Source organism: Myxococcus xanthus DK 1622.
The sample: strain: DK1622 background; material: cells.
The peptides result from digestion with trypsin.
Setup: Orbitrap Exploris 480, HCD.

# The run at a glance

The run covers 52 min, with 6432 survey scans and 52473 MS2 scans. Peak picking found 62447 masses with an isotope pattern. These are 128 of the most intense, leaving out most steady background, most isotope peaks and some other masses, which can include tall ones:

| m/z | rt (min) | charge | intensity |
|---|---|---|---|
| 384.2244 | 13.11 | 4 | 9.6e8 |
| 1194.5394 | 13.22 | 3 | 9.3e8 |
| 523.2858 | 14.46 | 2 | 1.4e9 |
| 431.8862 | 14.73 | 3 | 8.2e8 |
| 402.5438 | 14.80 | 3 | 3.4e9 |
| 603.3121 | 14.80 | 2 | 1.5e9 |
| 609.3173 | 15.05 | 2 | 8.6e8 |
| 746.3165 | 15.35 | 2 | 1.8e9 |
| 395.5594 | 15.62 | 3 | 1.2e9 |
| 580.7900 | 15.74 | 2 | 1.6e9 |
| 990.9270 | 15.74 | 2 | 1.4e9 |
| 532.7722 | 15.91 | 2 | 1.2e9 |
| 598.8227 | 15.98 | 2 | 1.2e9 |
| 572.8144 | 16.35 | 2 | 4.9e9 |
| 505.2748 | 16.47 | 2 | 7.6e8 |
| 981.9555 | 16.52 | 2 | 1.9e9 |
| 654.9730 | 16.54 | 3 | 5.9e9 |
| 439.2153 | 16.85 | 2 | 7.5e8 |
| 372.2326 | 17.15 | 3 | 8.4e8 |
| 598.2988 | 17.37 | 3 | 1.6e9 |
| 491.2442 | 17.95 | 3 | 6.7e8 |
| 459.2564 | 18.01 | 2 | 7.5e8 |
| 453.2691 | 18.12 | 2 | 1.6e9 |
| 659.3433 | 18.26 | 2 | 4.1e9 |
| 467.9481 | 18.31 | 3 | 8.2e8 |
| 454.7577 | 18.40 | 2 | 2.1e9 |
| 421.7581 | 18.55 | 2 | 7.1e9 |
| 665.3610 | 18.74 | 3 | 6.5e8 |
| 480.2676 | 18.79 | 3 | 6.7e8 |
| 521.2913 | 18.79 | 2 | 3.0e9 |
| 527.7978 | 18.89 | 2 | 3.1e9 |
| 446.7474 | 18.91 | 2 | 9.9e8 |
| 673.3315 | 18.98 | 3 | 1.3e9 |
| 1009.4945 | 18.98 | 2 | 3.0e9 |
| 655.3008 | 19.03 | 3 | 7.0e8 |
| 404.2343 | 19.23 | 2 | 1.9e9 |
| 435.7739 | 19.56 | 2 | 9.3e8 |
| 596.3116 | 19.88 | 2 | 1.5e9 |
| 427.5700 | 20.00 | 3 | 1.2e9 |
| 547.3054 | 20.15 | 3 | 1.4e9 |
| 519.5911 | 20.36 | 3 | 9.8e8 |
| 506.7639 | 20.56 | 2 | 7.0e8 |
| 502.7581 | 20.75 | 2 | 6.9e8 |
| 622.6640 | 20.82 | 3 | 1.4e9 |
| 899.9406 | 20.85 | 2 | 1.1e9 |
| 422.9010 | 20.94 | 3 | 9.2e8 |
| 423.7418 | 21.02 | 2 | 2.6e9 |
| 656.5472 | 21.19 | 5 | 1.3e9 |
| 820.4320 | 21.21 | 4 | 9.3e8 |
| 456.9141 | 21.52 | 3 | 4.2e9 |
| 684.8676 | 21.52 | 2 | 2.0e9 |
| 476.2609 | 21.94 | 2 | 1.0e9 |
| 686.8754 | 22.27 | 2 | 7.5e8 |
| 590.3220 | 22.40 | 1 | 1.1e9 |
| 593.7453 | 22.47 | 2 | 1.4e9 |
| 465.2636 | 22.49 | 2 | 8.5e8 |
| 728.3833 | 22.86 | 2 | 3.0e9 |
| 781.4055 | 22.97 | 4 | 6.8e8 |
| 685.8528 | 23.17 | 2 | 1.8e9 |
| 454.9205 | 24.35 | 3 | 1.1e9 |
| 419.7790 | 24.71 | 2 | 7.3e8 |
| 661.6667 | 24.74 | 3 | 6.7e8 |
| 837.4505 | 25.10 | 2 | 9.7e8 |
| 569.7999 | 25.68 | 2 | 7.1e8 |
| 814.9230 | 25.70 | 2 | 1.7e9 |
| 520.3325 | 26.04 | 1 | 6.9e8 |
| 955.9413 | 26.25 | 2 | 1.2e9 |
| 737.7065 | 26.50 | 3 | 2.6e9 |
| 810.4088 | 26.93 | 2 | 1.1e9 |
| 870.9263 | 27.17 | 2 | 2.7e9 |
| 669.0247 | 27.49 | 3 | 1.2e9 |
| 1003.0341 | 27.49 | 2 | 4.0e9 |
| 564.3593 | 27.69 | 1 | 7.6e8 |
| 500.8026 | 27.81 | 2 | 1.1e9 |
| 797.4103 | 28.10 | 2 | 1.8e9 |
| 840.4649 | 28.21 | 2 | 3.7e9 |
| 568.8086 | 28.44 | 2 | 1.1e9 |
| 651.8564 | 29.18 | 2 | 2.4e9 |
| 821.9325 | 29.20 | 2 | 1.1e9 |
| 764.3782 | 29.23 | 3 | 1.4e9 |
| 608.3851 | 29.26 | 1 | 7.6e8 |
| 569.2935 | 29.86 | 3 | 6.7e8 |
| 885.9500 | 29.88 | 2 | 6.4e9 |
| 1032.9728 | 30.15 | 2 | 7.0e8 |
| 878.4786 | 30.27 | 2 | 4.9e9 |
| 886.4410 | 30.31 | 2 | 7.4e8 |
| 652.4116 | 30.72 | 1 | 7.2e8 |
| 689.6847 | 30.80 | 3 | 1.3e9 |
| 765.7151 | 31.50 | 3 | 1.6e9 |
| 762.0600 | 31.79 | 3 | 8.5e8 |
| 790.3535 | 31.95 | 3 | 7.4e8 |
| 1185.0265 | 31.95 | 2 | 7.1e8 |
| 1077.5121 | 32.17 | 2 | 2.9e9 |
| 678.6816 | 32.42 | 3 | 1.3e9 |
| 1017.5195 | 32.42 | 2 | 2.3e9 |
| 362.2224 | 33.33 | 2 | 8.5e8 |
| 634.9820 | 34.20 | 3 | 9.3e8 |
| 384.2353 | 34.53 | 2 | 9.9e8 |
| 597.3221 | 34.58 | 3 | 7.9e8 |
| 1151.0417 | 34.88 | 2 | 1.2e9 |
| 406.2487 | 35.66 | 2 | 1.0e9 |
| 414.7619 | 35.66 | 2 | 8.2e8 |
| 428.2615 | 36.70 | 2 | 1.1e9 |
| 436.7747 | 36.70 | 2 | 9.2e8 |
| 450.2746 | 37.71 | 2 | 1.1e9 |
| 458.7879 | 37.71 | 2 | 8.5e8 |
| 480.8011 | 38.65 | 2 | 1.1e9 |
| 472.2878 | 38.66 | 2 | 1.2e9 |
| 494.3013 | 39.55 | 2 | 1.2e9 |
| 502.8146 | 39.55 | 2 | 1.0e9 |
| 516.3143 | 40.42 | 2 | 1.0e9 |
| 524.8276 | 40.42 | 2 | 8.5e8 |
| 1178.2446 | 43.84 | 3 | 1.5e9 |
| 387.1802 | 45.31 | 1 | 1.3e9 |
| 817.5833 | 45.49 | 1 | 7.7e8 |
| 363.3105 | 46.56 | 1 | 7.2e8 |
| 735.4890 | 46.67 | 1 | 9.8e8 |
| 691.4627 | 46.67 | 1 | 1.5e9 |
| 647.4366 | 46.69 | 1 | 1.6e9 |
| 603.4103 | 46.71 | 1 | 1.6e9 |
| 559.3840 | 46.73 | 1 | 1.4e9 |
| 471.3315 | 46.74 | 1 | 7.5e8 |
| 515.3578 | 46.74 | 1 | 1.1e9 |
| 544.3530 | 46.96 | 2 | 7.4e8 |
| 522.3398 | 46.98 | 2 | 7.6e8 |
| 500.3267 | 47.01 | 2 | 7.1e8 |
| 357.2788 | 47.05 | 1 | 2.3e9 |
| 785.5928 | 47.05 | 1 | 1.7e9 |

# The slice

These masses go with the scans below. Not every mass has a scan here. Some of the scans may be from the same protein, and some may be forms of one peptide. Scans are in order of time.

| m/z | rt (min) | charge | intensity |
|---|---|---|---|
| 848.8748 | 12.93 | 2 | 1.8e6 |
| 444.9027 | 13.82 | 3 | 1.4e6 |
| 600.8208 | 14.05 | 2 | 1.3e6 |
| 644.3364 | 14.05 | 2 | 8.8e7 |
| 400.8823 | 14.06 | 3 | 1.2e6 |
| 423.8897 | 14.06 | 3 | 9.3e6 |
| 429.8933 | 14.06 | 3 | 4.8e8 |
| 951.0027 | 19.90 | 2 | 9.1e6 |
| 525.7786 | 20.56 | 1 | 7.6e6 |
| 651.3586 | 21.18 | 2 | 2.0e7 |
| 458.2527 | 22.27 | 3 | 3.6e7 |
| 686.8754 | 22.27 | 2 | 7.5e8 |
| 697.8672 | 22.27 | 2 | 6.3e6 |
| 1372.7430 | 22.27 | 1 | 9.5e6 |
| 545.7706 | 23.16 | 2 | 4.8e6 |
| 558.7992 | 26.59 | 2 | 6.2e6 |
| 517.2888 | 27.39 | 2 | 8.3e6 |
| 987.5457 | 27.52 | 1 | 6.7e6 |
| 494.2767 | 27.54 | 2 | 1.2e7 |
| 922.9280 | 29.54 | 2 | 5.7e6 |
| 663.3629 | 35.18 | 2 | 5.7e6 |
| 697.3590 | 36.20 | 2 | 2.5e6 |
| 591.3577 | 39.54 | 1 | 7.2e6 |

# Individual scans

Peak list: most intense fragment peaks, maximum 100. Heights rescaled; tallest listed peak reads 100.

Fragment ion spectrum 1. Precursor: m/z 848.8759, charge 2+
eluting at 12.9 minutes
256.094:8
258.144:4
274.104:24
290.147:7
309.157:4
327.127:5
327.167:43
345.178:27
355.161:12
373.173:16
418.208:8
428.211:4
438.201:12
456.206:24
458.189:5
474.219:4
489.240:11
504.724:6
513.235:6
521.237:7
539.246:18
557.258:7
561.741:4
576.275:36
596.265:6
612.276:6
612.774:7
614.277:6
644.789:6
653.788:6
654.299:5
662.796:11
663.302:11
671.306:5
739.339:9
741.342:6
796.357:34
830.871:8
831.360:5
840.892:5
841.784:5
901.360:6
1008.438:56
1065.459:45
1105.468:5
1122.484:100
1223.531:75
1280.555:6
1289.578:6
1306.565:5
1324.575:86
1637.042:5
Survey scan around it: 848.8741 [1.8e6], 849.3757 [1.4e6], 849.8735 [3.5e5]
Explained peaks: b3-H2O = 256.094 | GVT internal = 258.144 | b3 = 274.104 | y2 = 290.147 | a4 = 345.178 | b4-H2O = 355.161 | b4 = 373.173 | y3 = 418.208 | b5-H2O = 456.206 | b5 = 474.219 | y4 = 489.240 | y9 2+ = 504.724 | b6-H2O = 557.258 | y11 2+ = 561.741 | y5 = 576.275 | y12 2+ = 612.276 | y12 2+ 13C = 612.774 | b7-H2O = 614.277 | y13-H2O 2+ = 653.788 | y13 2+ = 662.796 | y13 2+ 13C = 663.302 | b8-H2O = 671.306 | y6 = 739.339 | y7 = 796.357 | y9 = 1008.438 | y10 = 1065.459 | y11-NH3 = 1105.468 | y11 = 1122.484 | y12 = 1223.531 | y13-H2O = 1306.565 | y13 = 1324.575
Best match: ESGVTTGGPDGYSAQDR [99%]
From: UPF0178 protein MXAN_5526 (MXAN_5526, Q1D104)

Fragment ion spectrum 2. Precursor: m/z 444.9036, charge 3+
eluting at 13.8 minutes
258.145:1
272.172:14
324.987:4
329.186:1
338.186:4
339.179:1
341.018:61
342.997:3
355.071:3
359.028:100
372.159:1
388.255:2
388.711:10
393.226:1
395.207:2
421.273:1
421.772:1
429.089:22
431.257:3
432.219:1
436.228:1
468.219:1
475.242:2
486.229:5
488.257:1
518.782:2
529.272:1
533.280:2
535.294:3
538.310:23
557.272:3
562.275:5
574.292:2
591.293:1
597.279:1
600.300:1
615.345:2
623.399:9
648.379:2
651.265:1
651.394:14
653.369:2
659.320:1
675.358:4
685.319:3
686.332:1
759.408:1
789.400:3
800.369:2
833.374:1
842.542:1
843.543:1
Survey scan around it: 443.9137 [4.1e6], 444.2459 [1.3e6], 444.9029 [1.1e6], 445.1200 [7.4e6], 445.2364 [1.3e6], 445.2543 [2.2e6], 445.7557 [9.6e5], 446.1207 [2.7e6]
Explained peaks: y2-NH3 = 258.145 | b3-H2O = 339.179 | y3 = 388.255 | b4-H2O = 468.219 | b4 = 486.229 | a5 = 529.272 | y4 = 535.294 | b5 = 557.272 | y5 = 648.379 | b6 = 685.319 | y6-NH3 = 759.408
Best match: ERAEAQLM(ox)LQK [90%]
From: Uncharacterized protein (MXAN_2457, Q1D9J3)

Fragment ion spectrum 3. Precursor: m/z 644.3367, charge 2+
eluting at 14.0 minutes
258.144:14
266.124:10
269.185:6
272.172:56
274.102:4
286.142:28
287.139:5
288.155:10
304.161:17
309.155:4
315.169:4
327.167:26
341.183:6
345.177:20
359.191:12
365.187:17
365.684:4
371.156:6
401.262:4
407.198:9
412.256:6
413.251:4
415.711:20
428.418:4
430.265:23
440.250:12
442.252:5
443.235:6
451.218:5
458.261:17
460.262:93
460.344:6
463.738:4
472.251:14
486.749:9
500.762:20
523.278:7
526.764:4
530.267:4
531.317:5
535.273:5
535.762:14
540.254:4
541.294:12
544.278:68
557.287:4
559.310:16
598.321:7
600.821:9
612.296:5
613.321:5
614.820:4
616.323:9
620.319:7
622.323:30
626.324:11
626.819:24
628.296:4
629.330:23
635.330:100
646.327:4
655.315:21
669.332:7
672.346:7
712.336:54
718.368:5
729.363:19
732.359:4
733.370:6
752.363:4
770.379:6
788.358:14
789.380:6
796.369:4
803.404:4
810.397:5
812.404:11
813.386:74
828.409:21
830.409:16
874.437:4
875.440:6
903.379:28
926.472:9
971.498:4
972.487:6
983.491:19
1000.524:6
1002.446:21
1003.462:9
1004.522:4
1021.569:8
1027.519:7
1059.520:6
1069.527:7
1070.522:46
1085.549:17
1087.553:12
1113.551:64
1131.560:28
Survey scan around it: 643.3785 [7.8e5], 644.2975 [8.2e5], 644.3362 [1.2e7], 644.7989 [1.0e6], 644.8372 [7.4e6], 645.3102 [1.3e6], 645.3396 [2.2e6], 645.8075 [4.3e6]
Explained peaks: LSG internal = 258.144 | y2-NH3 = 287.139 | b3 = 288.155 | y2 = 304.161 | b4-H2O = 327.167 | b4 = 345.177 | SGLT internal = 359.191 | y6 2+ = 365.187 | TGPD internal = 371.156 | y7-NH3 2+ = 407.198 | y7 2+ = 415.711 | a5 = 430.265 | b5-H2O = 440.250 | y3-H2O = 442.252 | y3-NH3 = 443.235 | b5 = 458.261 | y3 = 460.262 | y8-NH3 2+ = 463.738 | y8 2+ = 472.251 | y9 2+ = 500.762 | a6 = 531.317 | y10-H2O 2+ = 535.273 | y10-NH3 2+ = 535.762 | b6-H2O = 541.294 | y10 2+ = 544.278 | b11 2+ = 557.287 | b6 = 559.310 | b7-H2O = 598.321 | y11 2+ = 600.821 | b7 = 616.323 | precursor-H2O 2+ = 635.330 | y5-NH3 = 655.315 | y5 = 672.346 | y6-NH3 = 712.336 | y6 = 729.363 | b9-H2O = 810.397 | y7-H2O = 812.404 | y7-NH3 = 813.386 | b9 = 828.409 | y7 = 830.409 | y8-NH3 = 926.472 | y9-NH3 = 983.491 | y9 = 1000.524 | y10-H2O = 1069.527 | y10-NH3 = 1070.522 | y10 = 1087.553 | b11 = 1113.551
Best match: SLSGLTGPDRER [99%]
From: Uncharacterized protein (MXAN_2457, Q1D9J3)

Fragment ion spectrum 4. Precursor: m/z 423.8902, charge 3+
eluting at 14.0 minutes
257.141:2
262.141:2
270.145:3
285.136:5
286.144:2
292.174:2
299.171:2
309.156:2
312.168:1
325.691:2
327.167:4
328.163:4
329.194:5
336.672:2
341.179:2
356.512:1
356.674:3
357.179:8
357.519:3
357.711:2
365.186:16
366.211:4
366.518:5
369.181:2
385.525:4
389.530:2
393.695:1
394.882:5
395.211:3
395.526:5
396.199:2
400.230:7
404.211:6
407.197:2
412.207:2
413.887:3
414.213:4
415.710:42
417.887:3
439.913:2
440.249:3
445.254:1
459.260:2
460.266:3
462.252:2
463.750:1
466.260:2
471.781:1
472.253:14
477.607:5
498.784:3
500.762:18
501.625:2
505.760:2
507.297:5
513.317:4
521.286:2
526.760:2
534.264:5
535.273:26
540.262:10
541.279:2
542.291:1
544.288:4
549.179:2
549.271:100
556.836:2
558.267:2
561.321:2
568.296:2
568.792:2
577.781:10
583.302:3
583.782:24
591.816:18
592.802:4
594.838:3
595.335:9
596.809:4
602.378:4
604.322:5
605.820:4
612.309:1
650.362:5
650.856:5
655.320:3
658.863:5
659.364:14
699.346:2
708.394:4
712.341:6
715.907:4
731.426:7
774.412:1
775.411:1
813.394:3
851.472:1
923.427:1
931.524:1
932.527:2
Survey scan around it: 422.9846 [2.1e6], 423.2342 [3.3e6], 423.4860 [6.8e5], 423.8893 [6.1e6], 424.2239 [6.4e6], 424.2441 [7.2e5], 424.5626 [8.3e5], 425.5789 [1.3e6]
Relative to scan 3, the neutral mass is about 18.01 Da lighter. Recurring here: that scan's y3, y6 2+, y7 2+, y8 2+ and y9 2+. Shifted by that mass, divided by the ion's charge: scan 3's b3 to 270.145, b4 to 327.167, b5 to 440.249, y10 2+ to 535.273, y11 2+ to 591.816.
Explained peaks: b3 = 270.145 | a4 = 299.171 | b4-H2O = 309.156 | b4 = 327.167 | y5-NH3 2+ = 328.163 | y5 2+ = 336.672 | y6-NH3 2+ = 356.674 | y6 2+ = 365.186 | y11 3+ = 394.882 | y7-NH3 2+ = 407.197 | y7 2+ = 415.710 | precursor-H2O 3+ = 417.887 | b5 = 440.249 | y3 = 460.266 | y8 2+ = 472.253 | y9 2+ = 500.762 | y10-NH3 2+ = 526.760 | y10 2+ = 535.273 | y4-NH3 = 558.267 | y11-NH3 2+ = 583.302 | y11 2+ = 591.816 | y5-NH3 = 655.320 | y6-NH3 = 712.341
Best match: SLS(-h2o)GLTGPDRER [90%]
From: Uncharacterized protein (MXAN_2457, Q1D9J3)

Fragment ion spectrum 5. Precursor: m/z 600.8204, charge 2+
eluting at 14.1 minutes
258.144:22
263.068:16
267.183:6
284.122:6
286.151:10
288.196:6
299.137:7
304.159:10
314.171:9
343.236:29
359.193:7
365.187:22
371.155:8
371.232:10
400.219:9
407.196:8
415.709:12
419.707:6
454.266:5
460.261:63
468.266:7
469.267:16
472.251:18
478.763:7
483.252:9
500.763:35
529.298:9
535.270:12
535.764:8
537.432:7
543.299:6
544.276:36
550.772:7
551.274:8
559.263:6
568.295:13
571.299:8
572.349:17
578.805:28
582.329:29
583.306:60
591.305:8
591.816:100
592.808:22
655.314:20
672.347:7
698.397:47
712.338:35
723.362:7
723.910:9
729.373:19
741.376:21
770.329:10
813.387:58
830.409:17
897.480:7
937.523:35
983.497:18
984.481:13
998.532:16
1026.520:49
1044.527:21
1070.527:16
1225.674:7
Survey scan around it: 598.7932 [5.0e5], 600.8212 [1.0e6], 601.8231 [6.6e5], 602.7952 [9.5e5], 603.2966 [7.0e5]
Against scan 3, the neutral mass is about 87.03 Da lighter. The two peak together, so the shorter may have broken off the longer in the ion source. Recurring here: scan 3's y5, y6, y6 2+, y7, y7 2+, y8 2+, y9 2+ and y10 2+. Moved by the same mass: scan 3's b4 to 258.144 (b3 here), b5 to 371.232 (b4 here), b7 to 529.298 (b6 here), b9 to 741.376 (b8 here), b11 to 1026.520 (b10 here).
Explained peaks: b3 = 258.144 | y2-H2O = 286.151 | y2 = 304.159 | a4 = 343.236 | SGLT internal = 359.193 | y6 2+ = 365.187 | TGPD internal = 371.155 | b4 = 371.232 | y7-NH3 2+ = 407.196 | y7 2+ = 415.709 | b5-H2O = 454.266 | y3 = 460.261 | y8 2+ = 472.251 | y9 2+ = 500.763 | b6 = 529.298 | y10-H2O 2+ = 535.270 | y10-NH3 2+ = 535.764 | y10 2+ = 544.276 | precursor-H2O 2+ = 591.816 | y5-NH3 = 655.314 | y5 = 672.347 | y6-NH3 = 712.338 | b8-H2O = 723.362 | y6 = 729.373 | b8 = 741.376 | y7-NH3 = 813.387 | y7 = 830.409 | b9 = 897.480 | y9-NH3 = 983.497 | a10 = 998.532 | b10 = 1026.520 | y10-NH3 = 1070.527
Best match: LSGLTGPDRER [99%]
From: Uncharacterized protein (MXAN_2457, Q1D9J3)

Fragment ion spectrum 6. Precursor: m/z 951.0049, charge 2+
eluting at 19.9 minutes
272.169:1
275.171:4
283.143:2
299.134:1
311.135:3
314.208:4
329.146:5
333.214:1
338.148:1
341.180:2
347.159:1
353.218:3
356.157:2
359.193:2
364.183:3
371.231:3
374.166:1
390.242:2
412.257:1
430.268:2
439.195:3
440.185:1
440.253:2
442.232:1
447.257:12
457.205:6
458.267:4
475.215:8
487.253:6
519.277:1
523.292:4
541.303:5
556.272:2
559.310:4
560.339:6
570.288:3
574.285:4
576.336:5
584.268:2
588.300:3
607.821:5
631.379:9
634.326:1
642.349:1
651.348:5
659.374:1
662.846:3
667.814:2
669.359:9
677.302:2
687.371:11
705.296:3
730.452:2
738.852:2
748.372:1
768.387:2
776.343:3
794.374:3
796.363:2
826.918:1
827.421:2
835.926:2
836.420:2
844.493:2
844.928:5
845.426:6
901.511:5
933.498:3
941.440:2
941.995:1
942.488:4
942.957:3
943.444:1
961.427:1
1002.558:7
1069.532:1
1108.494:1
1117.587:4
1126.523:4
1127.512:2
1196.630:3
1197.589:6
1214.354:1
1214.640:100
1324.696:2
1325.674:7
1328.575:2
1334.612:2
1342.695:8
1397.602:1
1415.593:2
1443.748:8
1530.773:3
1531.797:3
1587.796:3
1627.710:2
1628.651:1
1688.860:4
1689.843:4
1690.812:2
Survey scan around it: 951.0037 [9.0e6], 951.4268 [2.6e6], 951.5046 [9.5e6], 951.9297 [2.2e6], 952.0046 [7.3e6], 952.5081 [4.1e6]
Explained peaks: b3 = 314.208 | y3 = 333.214 | TGST internal = 347.159 | b4-H2O = 353.218 | b4 = 371.231 | GSTQ internal = 374.166 | y4 = 390.242 | a5 = 430.268 | b5-H2O = 440.253 | y5 = 447.257 | b5 = 458.267 | b6-H2O = 541.303 | b6 = 559.310 | y6 = 560.339 | PDTGNV internal = 584.268 | y13 2+ = 607.821 | y7 = 631.379 | a7 = 659.374 | y14-H2O 2+ = 662.846 | b7-H2O = 669.359 | b7 = 687.371 | y8 = 730.452 | y18-H2O 2+ = 835.926 | y18-NH3 2+ = 836.420 | y9 = 844.493 | y18 2+ = 844.928 | y18 2+ 13C = 845.426 | y10 = 901.511 | precursor-H2O 2+ = 941.995 | precursor-NH3 2+ = 942.488 | y11 = 1002.558 | y12 = 1117.587 | y13-H2O = 1196.630 | y13 = 1214.640 | y14-H2O = 1324.696 | y14-NH3 = 1325.674 | y14 = 1342.695 | y15 = 1443.748 | y16 = 1530.773 | y17 = 1587.796 | y18 = 1688.860
Best match: LVTGSTQPDTGNVALGGSVK [99%]
From: Probable ATP-binding protein YbiT (MXAN_0622, Q1DEN3)

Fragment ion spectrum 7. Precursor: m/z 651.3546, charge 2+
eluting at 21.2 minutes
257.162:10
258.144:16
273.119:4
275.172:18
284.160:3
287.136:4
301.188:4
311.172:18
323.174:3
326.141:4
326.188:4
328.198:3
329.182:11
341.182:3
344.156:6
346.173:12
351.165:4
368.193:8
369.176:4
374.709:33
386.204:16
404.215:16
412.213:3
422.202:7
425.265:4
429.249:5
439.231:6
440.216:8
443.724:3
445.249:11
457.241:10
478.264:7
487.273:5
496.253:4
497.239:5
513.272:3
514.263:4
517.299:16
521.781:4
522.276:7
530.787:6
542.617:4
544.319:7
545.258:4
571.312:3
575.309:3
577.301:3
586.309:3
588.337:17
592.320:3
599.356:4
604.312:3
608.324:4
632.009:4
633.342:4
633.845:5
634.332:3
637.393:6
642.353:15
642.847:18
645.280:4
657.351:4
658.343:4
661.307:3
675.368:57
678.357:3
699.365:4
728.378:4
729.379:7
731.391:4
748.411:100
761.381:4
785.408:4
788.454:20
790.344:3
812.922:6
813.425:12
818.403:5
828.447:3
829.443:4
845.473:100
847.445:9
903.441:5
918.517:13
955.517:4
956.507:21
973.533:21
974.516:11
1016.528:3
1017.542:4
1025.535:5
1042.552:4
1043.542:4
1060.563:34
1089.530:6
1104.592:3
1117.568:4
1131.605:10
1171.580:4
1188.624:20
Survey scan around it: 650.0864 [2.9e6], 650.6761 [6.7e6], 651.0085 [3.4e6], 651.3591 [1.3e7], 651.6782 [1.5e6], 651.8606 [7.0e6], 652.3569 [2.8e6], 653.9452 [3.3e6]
Explained peaks: y2-H2O = 257.162 | y2-NH3 = 258.144 | SQG internal = 273.119 | y2 = 275.172 | ASQ internal = 287.136 | a4 = 301.188 | b4-H2O = 311.172 | b4 = 329.182 | GASQ internal = 344.156 | y3-H2O = 386.204 | y3 = 404.215 | a5 = 429.249 | b5-H2O = 439.231 | b5-NH3 = 440.216 | b5 = 457.241 | y9-H2O 2+ = 478.264 | y9 2+ = 487.273 | b6-H2O = 496.253 | b6-NH3 = 497.239 | b6 = 514.263 | y4 = 517.299 | y10-H2O 2+ = 521.781 | y10-NH3 2+ = 522.276 | y10 2+ = 530.787 | y5-NH3 = 571.312 | y5 = 588.337 | precursor-H2O 2+ = 642.353 | precursor-NH3 2+ = 642.847 | y6-H2O = 657.351 | y6-NH3 = 658.343 | y6 = 675.368 | y7 = 788.454 | y8-NH3 = 828.447 | y8 = 845.473 | y9-H2O = 955.517 | y9-NH3 = 956.507 | y9 = 973.533 | y10-H2O = 1042.552 | y10-NH3 = 1043.542 | y10 = 1060.563 | y11 = 1131.605 | y12 = 1188.624
Best match: LGASQGLSALEQK [99%]
From: Uncharacterized protein (MXAN_2457, Q1D9J3)

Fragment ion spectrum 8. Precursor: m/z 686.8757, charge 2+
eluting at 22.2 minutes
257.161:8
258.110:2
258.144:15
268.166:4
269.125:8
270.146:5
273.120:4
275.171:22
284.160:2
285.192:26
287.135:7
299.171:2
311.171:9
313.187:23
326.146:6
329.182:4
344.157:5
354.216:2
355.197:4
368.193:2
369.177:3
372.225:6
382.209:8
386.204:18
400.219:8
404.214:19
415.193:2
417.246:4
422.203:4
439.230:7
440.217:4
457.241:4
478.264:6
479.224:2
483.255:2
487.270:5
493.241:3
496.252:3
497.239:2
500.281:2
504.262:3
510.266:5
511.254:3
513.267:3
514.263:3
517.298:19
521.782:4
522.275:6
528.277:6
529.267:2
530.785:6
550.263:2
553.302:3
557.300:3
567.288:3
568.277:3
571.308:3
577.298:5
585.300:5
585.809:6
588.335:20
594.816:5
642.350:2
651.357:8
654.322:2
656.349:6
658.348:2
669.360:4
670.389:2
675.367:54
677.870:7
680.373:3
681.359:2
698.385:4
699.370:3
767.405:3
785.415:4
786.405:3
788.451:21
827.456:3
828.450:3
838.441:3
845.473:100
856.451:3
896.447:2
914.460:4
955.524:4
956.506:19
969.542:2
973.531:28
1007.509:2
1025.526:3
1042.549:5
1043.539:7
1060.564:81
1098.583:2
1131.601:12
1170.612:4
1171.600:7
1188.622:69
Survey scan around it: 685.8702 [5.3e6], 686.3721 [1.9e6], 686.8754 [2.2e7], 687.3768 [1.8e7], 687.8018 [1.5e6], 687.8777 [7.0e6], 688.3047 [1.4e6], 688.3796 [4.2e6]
Against scan 7, this peptide measures about 71.04 Da heavier. Recurring here: scan 7's y7, y8, y9, y9 2+, y10, y10 2+, y11 and y12. Shifted by that mass: that scan's b4 to 400.219 (b5 here), b5 to 528.277 (b6 here), b6 to 585.300 (b7 here).
Explained peaks: y2-H2O = 257.161 | EQ internal = 258.110 | y2-NH3 = 258.144 | ASQ-H2O internal = 269.125 | SQG internal = 273.120 | y2 = 275.171 | a4 = 285.192 | ASQ internal = 287.135 | QGL internal = 299.171 | b4 = 313.187 | LGAS internal = 329.182 | GASQ internal = 344.157 | a5 = 372.225 | b5-H2O = 382.209 | y3-H2O = 386.204 | b5 = 400.219 | y3 = 404.214 | y9-H2O 2+ = 478.264 | y9 2+ = 487.270 | a6 = 500.281 | b6-H2O = 510.266 | b6-NH3 = 511.254 | y4 = 517.298 | y10-H2O 2+ = 521.782 | y10-NH3 2+ = 522.275 | b6 = 528.277 | y10 2+ = 530.785 | y11-H2O 2+ = 557.300 | b7-H2O = 567.288 | b7-NH3 = 568.277 | y5-NH3 = 571.308 | b7 = 585.300 | y12-H2O 2+ = 585.809 | y5 = 588.335 | y12 2+ = 594.816 | y13-H2O 2+ = 642.350 | y13 2+ = 651.357 | a8 = 670.389 | y6 = 675.367 | precursor-H2O 2+ = 677.870 | b8-H2O = 680.373 | b8-NH3 = 681.359 | b8 = 698.385 | b9-H2O = 767.405 | b9 = 785.415 | y7 = 788.451 | y8-H2O = 827.456 | y8-NH3 = 828.450 | b10-H2O = 838.441 | y8 = 845.473 | b10 = 856.451 | y9-H2O = 955.524 | y9-NH3 = 956.506 | b11 = 969.542 | y9 = 973.531 | y10-H2O = 1042.549 | y10-NH3 = 1043.539 | y10 = 1060.564 | b12 = 1098.583 | y11 = 1131.601 | y12-H2O = 1170.612 | y12-NH3 = 1171.600 | y12 = 1188.622
Best match: ALGASQGLSALEQK [99%]
From: Uncharacterized protein (MXAN_2457, Q1D9J3)

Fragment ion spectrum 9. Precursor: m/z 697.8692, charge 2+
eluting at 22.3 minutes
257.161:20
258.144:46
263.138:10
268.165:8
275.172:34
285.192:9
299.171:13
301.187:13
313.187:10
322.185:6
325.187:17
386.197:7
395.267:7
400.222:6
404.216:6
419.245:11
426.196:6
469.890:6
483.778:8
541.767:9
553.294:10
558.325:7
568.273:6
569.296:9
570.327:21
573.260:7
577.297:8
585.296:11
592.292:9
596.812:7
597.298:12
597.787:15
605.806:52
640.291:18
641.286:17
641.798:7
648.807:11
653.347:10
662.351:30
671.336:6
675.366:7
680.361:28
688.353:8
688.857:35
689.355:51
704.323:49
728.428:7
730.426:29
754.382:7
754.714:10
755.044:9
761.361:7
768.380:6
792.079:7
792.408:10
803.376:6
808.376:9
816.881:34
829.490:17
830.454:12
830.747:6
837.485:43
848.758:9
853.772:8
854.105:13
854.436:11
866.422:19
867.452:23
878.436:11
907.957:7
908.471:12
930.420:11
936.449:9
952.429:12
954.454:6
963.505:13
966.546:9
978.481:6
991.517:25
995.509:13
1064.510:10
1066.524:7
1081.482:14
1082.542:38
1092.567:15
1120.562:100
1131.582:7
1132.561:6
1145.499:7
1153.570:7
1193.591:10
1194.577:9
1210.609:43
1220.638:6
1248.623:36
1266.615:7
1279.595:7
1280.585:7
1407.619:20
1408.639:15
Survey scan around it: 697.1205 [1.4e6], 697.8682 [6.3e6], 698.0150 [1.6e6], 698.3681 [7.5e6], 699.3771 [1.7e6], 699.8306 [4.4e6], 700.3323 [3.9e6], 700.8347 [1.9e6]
Explained peaks: -
Best match: unassigned

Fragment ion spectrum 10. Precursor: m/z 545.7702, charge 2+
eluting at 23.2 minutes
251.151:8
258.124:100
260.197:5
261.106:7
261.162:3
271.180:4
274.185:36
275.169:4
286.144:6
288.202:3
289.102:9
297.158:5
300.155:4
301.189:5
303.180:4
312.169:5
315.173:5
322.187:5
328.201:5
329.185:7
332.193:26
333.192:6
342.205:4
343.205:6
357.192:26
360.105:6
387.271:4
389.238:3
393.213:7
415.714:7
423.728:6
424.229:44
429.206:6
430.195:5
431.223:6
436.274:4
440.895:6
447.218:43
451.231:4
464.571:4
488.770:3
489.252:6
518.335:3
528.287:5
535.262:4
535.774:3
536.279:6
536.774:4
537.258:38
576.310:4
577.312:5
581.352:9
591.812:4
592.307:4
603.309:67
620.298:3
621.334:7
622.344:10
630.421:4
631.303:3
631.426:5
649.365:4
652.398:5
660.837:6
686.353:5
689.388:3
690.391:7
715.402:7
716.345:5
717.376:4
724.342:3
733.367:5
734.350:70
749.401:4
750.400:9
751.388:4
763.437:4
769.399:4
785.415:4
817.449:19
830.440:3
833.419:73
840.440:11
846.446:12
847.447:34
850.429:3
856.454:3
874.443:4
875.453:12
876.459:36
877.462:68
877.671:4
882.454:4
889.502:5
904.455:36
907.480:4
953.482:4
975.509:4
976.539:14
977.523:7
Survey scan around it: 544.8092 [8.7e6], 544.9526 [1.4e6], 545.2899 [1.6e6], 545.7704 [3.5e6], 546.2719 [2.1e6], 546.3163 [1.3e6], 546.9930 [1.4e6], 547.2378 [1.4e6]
Explained peaks: b2 = 258.124 | y3 = 275.169 | y4 = 332.193 | b3 = 357.192 | y5-NH3 = 430.195 | y5 = 447.218 | precursor-NH3 2+ = 537.258 | y7 = 603.309 | y8 = 734.350 | y9 = 833.419 | y10 = 904.455
Best match: WAVMGVN(deam)GAGK [99%]
From: Probable ATP-binding protein YbiT (MXAN_0622, Q1DEN3)

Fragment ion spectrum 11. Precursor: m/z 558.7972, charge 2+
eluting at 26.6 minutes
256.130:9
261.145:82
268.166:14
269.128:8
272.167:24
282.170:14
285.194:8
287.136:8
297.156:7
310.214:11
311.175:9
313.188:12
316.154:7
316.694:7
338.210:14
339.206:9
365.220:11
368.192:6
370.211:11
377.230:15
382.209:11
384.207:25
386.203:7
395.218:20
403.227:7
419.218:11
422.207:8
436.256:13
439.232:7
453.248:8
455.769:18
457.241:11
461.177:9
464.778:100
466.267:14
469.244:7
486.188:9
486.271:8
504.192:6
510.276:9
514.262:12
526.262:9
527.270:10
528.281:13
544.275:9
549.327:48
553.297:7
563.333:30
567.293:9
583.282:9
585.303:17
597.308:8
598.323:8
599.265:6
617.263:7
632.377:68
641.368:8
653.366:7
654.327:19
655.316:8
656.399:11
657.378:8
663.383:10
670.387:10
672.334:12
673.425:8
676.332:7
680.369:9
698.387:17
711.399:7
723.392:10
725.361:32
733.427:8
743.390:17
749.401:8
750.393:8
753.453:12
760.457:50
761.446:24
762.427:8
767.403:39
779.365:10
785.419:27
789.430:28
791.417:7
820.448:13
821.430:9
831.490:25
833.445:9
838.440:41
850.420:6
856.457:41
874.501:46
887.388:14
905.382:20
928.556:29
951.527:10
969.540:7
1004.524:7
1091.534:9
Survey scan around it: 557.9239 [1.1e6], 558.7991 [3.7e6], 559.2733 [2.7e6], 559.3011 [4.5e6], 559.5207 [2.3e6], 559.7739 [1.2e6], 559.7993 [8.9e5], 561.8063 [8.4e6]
Relative to scan 8, the neutral mass is about 256.16 Da lighter. Recurring here: scan 8's b4, b6, b7, b8, b9, b10 and b11. Moved by the same mass: scan 8's y4 to 261.145 (y2 here), y6 to 419.218 (y4 here).
Explained peaks: y2 = 261.145 | ASQ-H2O internal = 269.128 | a4 = 285.194 | ASQ internal = 287.136 | b4 = 313.188 | b5-H2O = 382.209 | SQGL internal = 386.203 | y4 = 419.218 | b6 = 528.281 | b7-H2O = 567.293 | b7 = 585.303 | a8 = 670.387 | b8-H2O = 680.369 | b8 = 698.387 | b9-H2O = 767.403 | b9 = 785.419 | b10-H2O = 838.440 | b10 = 856.457 | b11-H2O = 951.527 | b11 = 969.540
Best match: ALGASQGLSALE [99%]
From: Uncharacterized protein (MXAN_2457, Q1D9J3)

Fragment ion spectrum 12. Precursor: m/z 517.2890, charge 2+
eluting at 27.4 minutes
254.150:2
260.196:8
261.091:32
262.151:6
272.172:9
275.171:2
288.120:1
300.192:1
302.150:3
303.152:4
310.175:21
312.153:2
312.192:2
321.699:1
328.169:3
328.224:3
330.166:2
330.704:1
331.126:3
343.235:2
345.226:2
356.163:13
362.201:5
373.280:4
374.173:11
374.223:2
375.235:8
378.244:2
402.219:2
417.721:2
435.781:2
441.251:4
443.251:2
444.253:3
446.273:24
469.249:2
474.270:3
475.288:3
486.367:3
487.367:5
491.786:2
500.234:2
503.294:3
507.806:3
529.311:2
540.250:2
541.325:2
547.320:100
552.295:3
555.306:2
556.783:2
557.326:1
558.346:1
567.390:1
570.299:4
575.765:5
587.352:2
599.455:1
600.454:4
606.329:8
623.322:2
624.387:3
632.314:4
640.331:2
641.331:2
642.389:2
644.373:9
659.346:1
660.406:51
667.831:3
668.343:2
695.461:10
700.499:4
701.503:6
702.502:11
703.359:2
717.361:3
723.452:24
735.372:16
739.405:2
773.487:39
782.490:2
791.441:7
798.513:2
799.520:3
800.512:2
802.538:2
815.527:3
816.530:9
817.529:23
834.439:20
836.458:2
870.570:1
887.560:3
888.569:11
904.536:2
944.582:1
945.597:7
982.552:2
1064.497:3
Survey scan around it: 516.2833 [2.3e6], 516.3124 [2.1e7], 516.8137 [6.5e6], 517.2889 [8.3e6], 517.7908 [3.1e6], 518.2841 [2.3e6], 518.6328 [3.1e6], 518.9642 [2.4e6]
Explained peaks: b2 = 261.091 | y2 = 262.151 | y6-H2O 2+ = 321.699 | LIT internal = 328.224 | y6 2+ = 330.704 | b3-H2O = 356.163 | b3 = 374.173 | y3 = 375.235 | y7-H2O 2+ = 378.244 | y8-NH3 2+ = 444.253 | y4 = 446.273 | b4-H2O = 469.249 | y5-H2O = 529.311 | y5 = 547.320 | b5-H2O = 570.299 | b6-H2O = 641.331 | y6-H2O = 642.389 | b6 = 659.346 | y6 = 660.406 | y7 = 773.487 | y8 = 904.536
Best match: EMLITALSR [99%]
From: Probable ATP-binding protein YbiT (MXAN_0622, Q1DEN3)
Another precursor seems to contribute: SLVEMLSAGK (2+, m/z 517.78): y3 = 275.171 | b3 = 300.192 | y4 = 362.201 | y5 = 475.288 | y6 = 606.329 | y7 = 735.372 | y8 = 834.439

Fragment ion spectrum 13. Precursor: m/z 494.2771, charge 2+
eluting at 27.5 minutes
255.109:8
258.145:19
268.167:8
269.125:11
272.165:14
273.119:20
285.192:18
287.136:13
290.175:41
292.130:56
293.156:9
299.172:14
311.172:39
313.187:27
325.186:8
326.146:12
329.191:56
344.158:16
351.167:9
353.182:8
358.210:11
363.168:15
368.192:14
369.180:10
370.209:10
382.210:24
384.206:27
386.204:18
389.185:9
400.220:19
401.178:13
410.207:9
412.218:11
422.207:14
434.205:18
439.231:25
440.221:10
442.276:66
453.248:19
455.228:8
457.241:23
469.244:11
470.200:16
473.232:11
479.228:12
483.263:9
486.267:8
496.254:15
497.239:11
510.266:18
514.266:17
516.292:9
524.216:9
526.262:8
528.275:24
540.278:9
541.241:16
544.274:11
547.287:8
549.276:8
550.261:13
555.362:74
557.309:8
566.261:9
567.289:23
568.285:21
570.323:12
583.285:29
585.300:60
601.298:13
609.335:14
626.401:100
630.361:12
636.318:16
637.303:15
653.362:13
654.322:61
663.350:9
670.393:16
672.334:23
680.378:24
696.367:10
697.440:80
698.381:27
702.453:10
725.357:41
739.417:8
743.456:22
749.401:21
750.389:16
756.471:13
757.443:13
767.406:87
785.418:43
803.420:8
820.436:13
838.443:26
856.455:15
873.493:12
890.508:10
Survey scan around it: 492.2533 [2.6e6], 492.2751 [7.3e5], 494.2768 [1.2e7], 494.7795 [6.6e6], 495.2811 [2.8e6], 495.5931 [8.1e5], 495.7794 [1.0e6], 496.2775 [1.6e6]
Against scan 11, the neutral mass is about 129.04 Da lighter. Recurring here: that scan's b4, b6, b7, b8, b9 and b10. Moved by the same mass: scan 11's y4 to 290.175 (y3 here).
Explained peaks: SQG-H2O internal = 255.109 | GLS internal = 258.145 | ASQ-H2O internal = 269.125 | y3-H2O = 272.165 | SQG internal = 273.119 | a4 = 285.192 | ASQ internal = 287.136 | y3 = 290.175 | QGL internal = 299.172 | b4 = 313.187 | GASQ internal = 344.158 | b5-H2O = 382.210 | SQGL internal = 386.204 | b5 = 400.220 | b6-H2O = 510.266 | b6 = 528.275 | a7 = 557.309 | b7-H2O = 567.289 | y6-H2O = 570.323 | b7 = 585.300 | a8 = 670.393 | b8-H2O = 680.378 | b8 = 698.381 | b9-H2O = 767.406 | b9 = 785.418 | y9 = 803.420 | b10-H2O = 838.443 | b10 = 856.455
Best match: ALGASQGLSAL [99%]
From: Uncharacterized protein (MXAN_2457, Q1D9J3)

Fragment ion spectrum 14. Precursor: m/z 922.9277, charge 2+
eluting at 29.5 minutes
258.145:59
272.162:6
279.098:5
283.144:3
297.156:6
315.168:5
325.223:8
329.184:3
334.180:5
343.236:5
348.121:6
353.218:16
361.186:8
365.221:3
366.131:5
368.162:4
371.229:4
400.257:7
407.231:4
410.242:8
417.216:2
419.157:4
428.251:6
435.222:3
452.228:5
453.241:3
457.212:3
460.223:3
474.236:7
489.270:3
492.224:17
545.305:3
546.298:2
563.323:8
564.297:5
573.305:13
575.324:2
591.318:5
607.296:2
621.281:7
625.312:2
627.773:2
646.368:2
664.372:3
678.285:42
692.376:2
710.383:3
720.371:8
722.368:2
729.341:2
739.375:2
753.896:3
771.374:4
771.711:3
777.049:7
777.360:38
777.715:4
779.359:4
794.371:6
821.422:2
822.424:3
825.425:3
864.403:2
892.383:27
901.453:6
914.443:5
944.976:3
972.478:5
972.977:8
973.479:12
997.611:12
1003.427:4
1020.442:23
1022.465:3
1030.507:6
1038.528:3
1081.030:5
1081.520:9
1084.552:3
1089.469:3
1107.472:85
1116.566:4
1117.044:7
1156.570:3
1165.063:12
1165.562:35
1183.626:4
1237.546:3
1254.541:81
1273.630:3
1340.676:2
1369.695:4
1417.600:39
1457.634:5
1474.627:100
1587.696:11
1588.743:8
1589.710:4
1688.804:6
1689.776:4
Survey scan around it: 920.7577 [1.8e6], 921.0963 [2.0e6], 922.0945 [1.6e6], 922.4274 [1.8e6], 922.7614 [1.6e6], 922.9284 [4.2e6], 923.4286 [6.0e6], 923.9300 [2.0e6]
Explained peaks: b3 = 258.145 | TIG internal = 272.162 | a4 = 343.236 | b4-H2O = 353.218 | y3 = 361.186 | GYF internal = 368.162 | b4 = 371.229 | a5 = 400.257 | b5-H2O = 410.242 | b5 = 428.251 | TIGY internal = 435.222 | y4 = 492.224 | a6 = 563.323 | b6-H2O = 573.305 | b6 = 591.318 | y11 2+ = 627.773 | y6 = 678.285 | b7-H2O = 720.371 | y7 = 777.360 | y14 2+ = 794.371 | b8 = 825.425 | y8 = 892.383 | y9-NH3 = 1003.427 | y9 = 1020.442 | y10-H2O = 1089.469 | y10 = 1107.472 | y11 = 1254.541 | y12 = 1417.600 | y13 = 1474.627 | y14 = 1587.696
Best match: GVTIGYFSQDVGEMEGR [99%]
From: Probable ATP-binding protein YbiT (MXAN_0622, Q1DEN3)

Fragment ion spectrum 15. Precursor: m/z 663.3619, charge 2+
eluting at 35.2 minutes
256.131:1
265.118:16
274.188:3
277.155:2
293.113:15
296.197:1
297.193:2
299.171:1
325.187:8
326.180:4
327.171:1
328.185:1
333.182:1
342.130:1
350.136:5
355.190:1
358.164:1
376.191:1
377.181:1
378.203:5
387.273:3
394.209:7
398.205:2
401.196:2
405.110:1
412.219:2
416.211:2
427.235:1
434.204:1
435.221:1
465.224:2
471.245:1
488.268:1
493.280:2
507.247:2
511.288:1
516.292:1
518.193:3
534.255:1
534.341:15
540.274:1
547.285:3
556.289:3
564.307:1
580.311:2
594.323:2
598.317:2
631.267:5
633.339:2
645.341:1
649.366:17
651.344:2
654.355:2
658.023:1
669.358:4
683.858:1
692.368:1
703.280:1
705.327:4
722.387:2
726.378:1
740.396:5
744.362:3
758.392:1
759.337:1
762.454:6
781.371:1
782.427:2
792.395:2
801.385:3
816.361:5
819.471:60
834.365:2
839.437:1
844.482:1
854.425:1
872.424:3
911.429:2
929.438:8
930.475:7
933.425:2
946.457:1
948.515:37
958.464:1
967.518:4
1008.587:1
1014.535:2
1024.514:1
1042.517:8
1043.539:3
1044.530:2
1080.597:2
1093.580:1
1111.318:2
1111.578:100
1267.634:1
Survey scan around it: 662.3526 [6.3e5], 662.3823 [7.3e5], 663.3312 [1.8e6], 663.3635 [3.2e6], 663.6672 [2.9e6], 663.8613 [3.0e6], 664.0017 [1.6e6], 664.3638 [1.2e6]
Explained peaks: YE-CO internal = 265.118 | y2 = 274.188 | IY internal = 277.155 | YE internal = 293.113 | y5 2+ = 325.187 | YEG internal = 350.136 | b3 = 378.203 | y3 = 387.273 | b4 = 507.247 | y4 = 534.341 | y9-H2O 2+ = 547.285 | y9 2+ = 556.289 | y5 = 649.366 | precursor-H2O 2+ = 654.355 | y6 = 762.454 | y7 = 819.471 | y8 = 948.515 | y9-H2O = 1093.580 | y9 = 1111.578
Best match: TIYEGLDFLVR [99%]
From: Probable ATP-binding protein YbiT (MXAN_0622, Q1DEN3)
Another precursor seems to contribute: IIDEC(cam)IGAGLPQVSVSAAMG (3+, m/z 663.33): b4 = 471.245 | b6 = 744.362 | b7 = 801.385 | b8 = 872.424 | b9 = 929.438 | b12 = 1267.634

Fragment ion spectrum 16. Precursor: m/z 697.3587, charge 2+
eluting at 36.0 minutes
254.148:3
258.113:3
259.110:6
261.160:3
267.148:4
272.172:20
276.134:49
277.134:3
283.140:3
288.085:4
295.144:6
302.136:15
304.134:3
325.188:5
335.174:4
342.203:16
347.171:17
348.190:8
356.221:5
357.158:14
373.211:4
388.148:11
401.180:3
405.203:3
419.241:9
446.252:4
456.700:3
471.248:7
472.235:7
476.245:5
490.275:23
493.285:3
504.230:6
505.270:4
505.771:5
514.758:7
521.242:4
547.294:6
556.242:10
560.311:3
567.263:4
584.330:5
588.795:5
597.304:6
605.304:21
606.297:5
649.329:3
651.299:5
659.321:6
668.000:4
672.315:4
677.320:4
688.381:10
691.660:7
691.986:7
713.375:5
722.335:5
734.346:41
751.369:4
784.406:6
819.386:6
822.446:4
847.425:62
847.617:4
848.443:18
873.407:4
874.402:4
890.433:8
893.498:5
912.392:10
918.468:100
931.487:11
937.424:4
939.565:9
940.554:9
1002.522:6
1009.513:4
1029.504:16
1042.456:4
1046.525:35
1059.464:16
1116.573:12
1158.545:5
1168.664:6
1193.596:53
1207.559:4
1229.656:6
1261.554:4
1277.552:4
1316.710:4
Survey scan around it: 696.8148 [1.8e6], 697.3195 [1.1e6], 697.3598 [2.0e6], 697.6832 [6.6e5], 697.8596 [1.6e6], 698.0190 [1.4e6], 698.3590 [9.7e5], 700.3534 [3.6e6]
Explained peaks: y2 = 272.172 | FQ internal = 276.134 | FQA internal = 347.171 | b3 = 348.190 | y3 = 419.241 | b4 = 476.245 | y4 = 490.275 | y9-H2O 2+ = 514.758 | b5 = 547.294 | y10-NH3 2+ = 588.795 | y10 2+ = 597.304 | y5 = 605.304 | y6 = 734.346 | y7 = 847.425 | y8 = 918.468 | y9-NH3 = 1029.504 | y9 = 1046.525 | y10 = 1193.596
Best match: TVFQALEDAFPR [99%]
From: Probable ATP-binding protein YbiT (MXAN_0622, Q1DEN3)

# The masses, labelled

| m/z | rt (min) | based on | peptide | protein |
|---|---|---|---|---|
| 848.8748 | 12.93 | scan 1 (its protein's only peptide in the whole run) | ESGVTTGGPDGYSAQDR | MXAN_5526 (rests on one peptide) |
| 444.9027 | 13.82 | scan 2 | ERAEAQLM(ox)LQK | Uncharacterized protein (Q1D9J3) |
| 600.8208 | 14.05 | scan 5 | LSGLTGPDRER | Uncharacterized protein (Q1D9J3) |
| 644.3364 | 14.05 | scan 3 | SLSGLTGPDRER | Uncharacterized protein (Q1D9J3) |
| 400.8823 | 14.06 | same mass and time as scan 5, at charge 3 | LSGLTGPDRER | Uncharacterized protein (Q1D9J3) |
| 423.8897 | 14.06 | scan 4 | SLS(-h2o)GLTGPDRER | Uncharacterized protein (Q1D9J3) |
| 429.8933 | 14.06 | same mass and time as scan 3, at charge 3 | SLSGLTGPDRER | Uncharacterized protein (Q1D9J3) |
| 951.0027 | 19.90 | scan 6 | LVTGSTQPDTGNVALGGSVK | Probable ATP-binding protein YbiT (Q1DEN3) |
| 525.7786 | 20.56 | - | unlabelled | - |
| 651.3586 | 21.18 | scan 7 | LGASQGLSALEQK | Uncharacterized protein (Q1D9J3) |
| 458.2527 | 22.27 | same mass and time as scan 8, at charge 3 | ALGASQGLSALEQK | Uncharacterized protein (Q1D9J3) |
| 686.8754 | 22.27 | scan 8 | ALGASQGLSALEQK | Uncharacterized protein (Q1D9J3) |
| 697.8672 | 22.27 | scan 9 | unlabelled | - |
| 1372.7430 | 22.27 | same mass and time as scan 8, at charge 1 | ALGASQGLSALEQK | Uncharacterized protein (Q1D9J3) |
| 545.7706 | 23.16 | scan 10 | WAVMGVN(deam)GAGK | Probable ATP-binding protein YbiT (Q1DEN3) |
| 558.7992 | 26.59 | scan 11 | ALGASQGLSALE | Uncharacterized protein (Q1D9J3) |
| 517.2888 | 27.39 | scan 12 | EMLITALSR | Probable ATP-binding protein YbiT (Q1DEN3) |
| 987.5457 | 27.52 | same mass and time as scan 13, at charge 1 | ALGASQGLSAL | Uncharacterized protein (Q1D9J3) |
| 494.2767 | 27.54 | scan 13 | ALGASQGLSAL | Uncharacterized protein (Q1D9J3) |
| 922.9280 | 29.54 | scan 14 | GVTIGYFSQDVGEMEGR | Probable ATP-binding protein YbiT (Q1DEN3) |
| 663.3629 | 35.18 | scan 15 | TIYEGLDFLVR | Probable ATP-binding protein YbiT (Q1DEN3) |
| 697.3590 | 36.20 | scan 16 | TVFQALEDAFPR | Probable ATP-binding protein YbiT (Q1DEN3) |
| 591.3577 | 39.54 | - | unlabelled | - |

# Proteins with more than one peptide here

- Scans 2, 3, 4, 5, 7, 8, 11 and 13: 7 peptides of Uncharacterized protein (MXAN_2457, Q1D9J3). These scans cover residues 14-48 of its 74 residues.
- Scans 6, 10, 12, 14, 15 and 16: 6 peptides of Probable ATP-binding protein YbiT (MXAN_0622, Q1DEN3). These scans cover residues 63-79, 338-348, 353-363, 369-388, 405-416 and 479-487 of its 540 residues.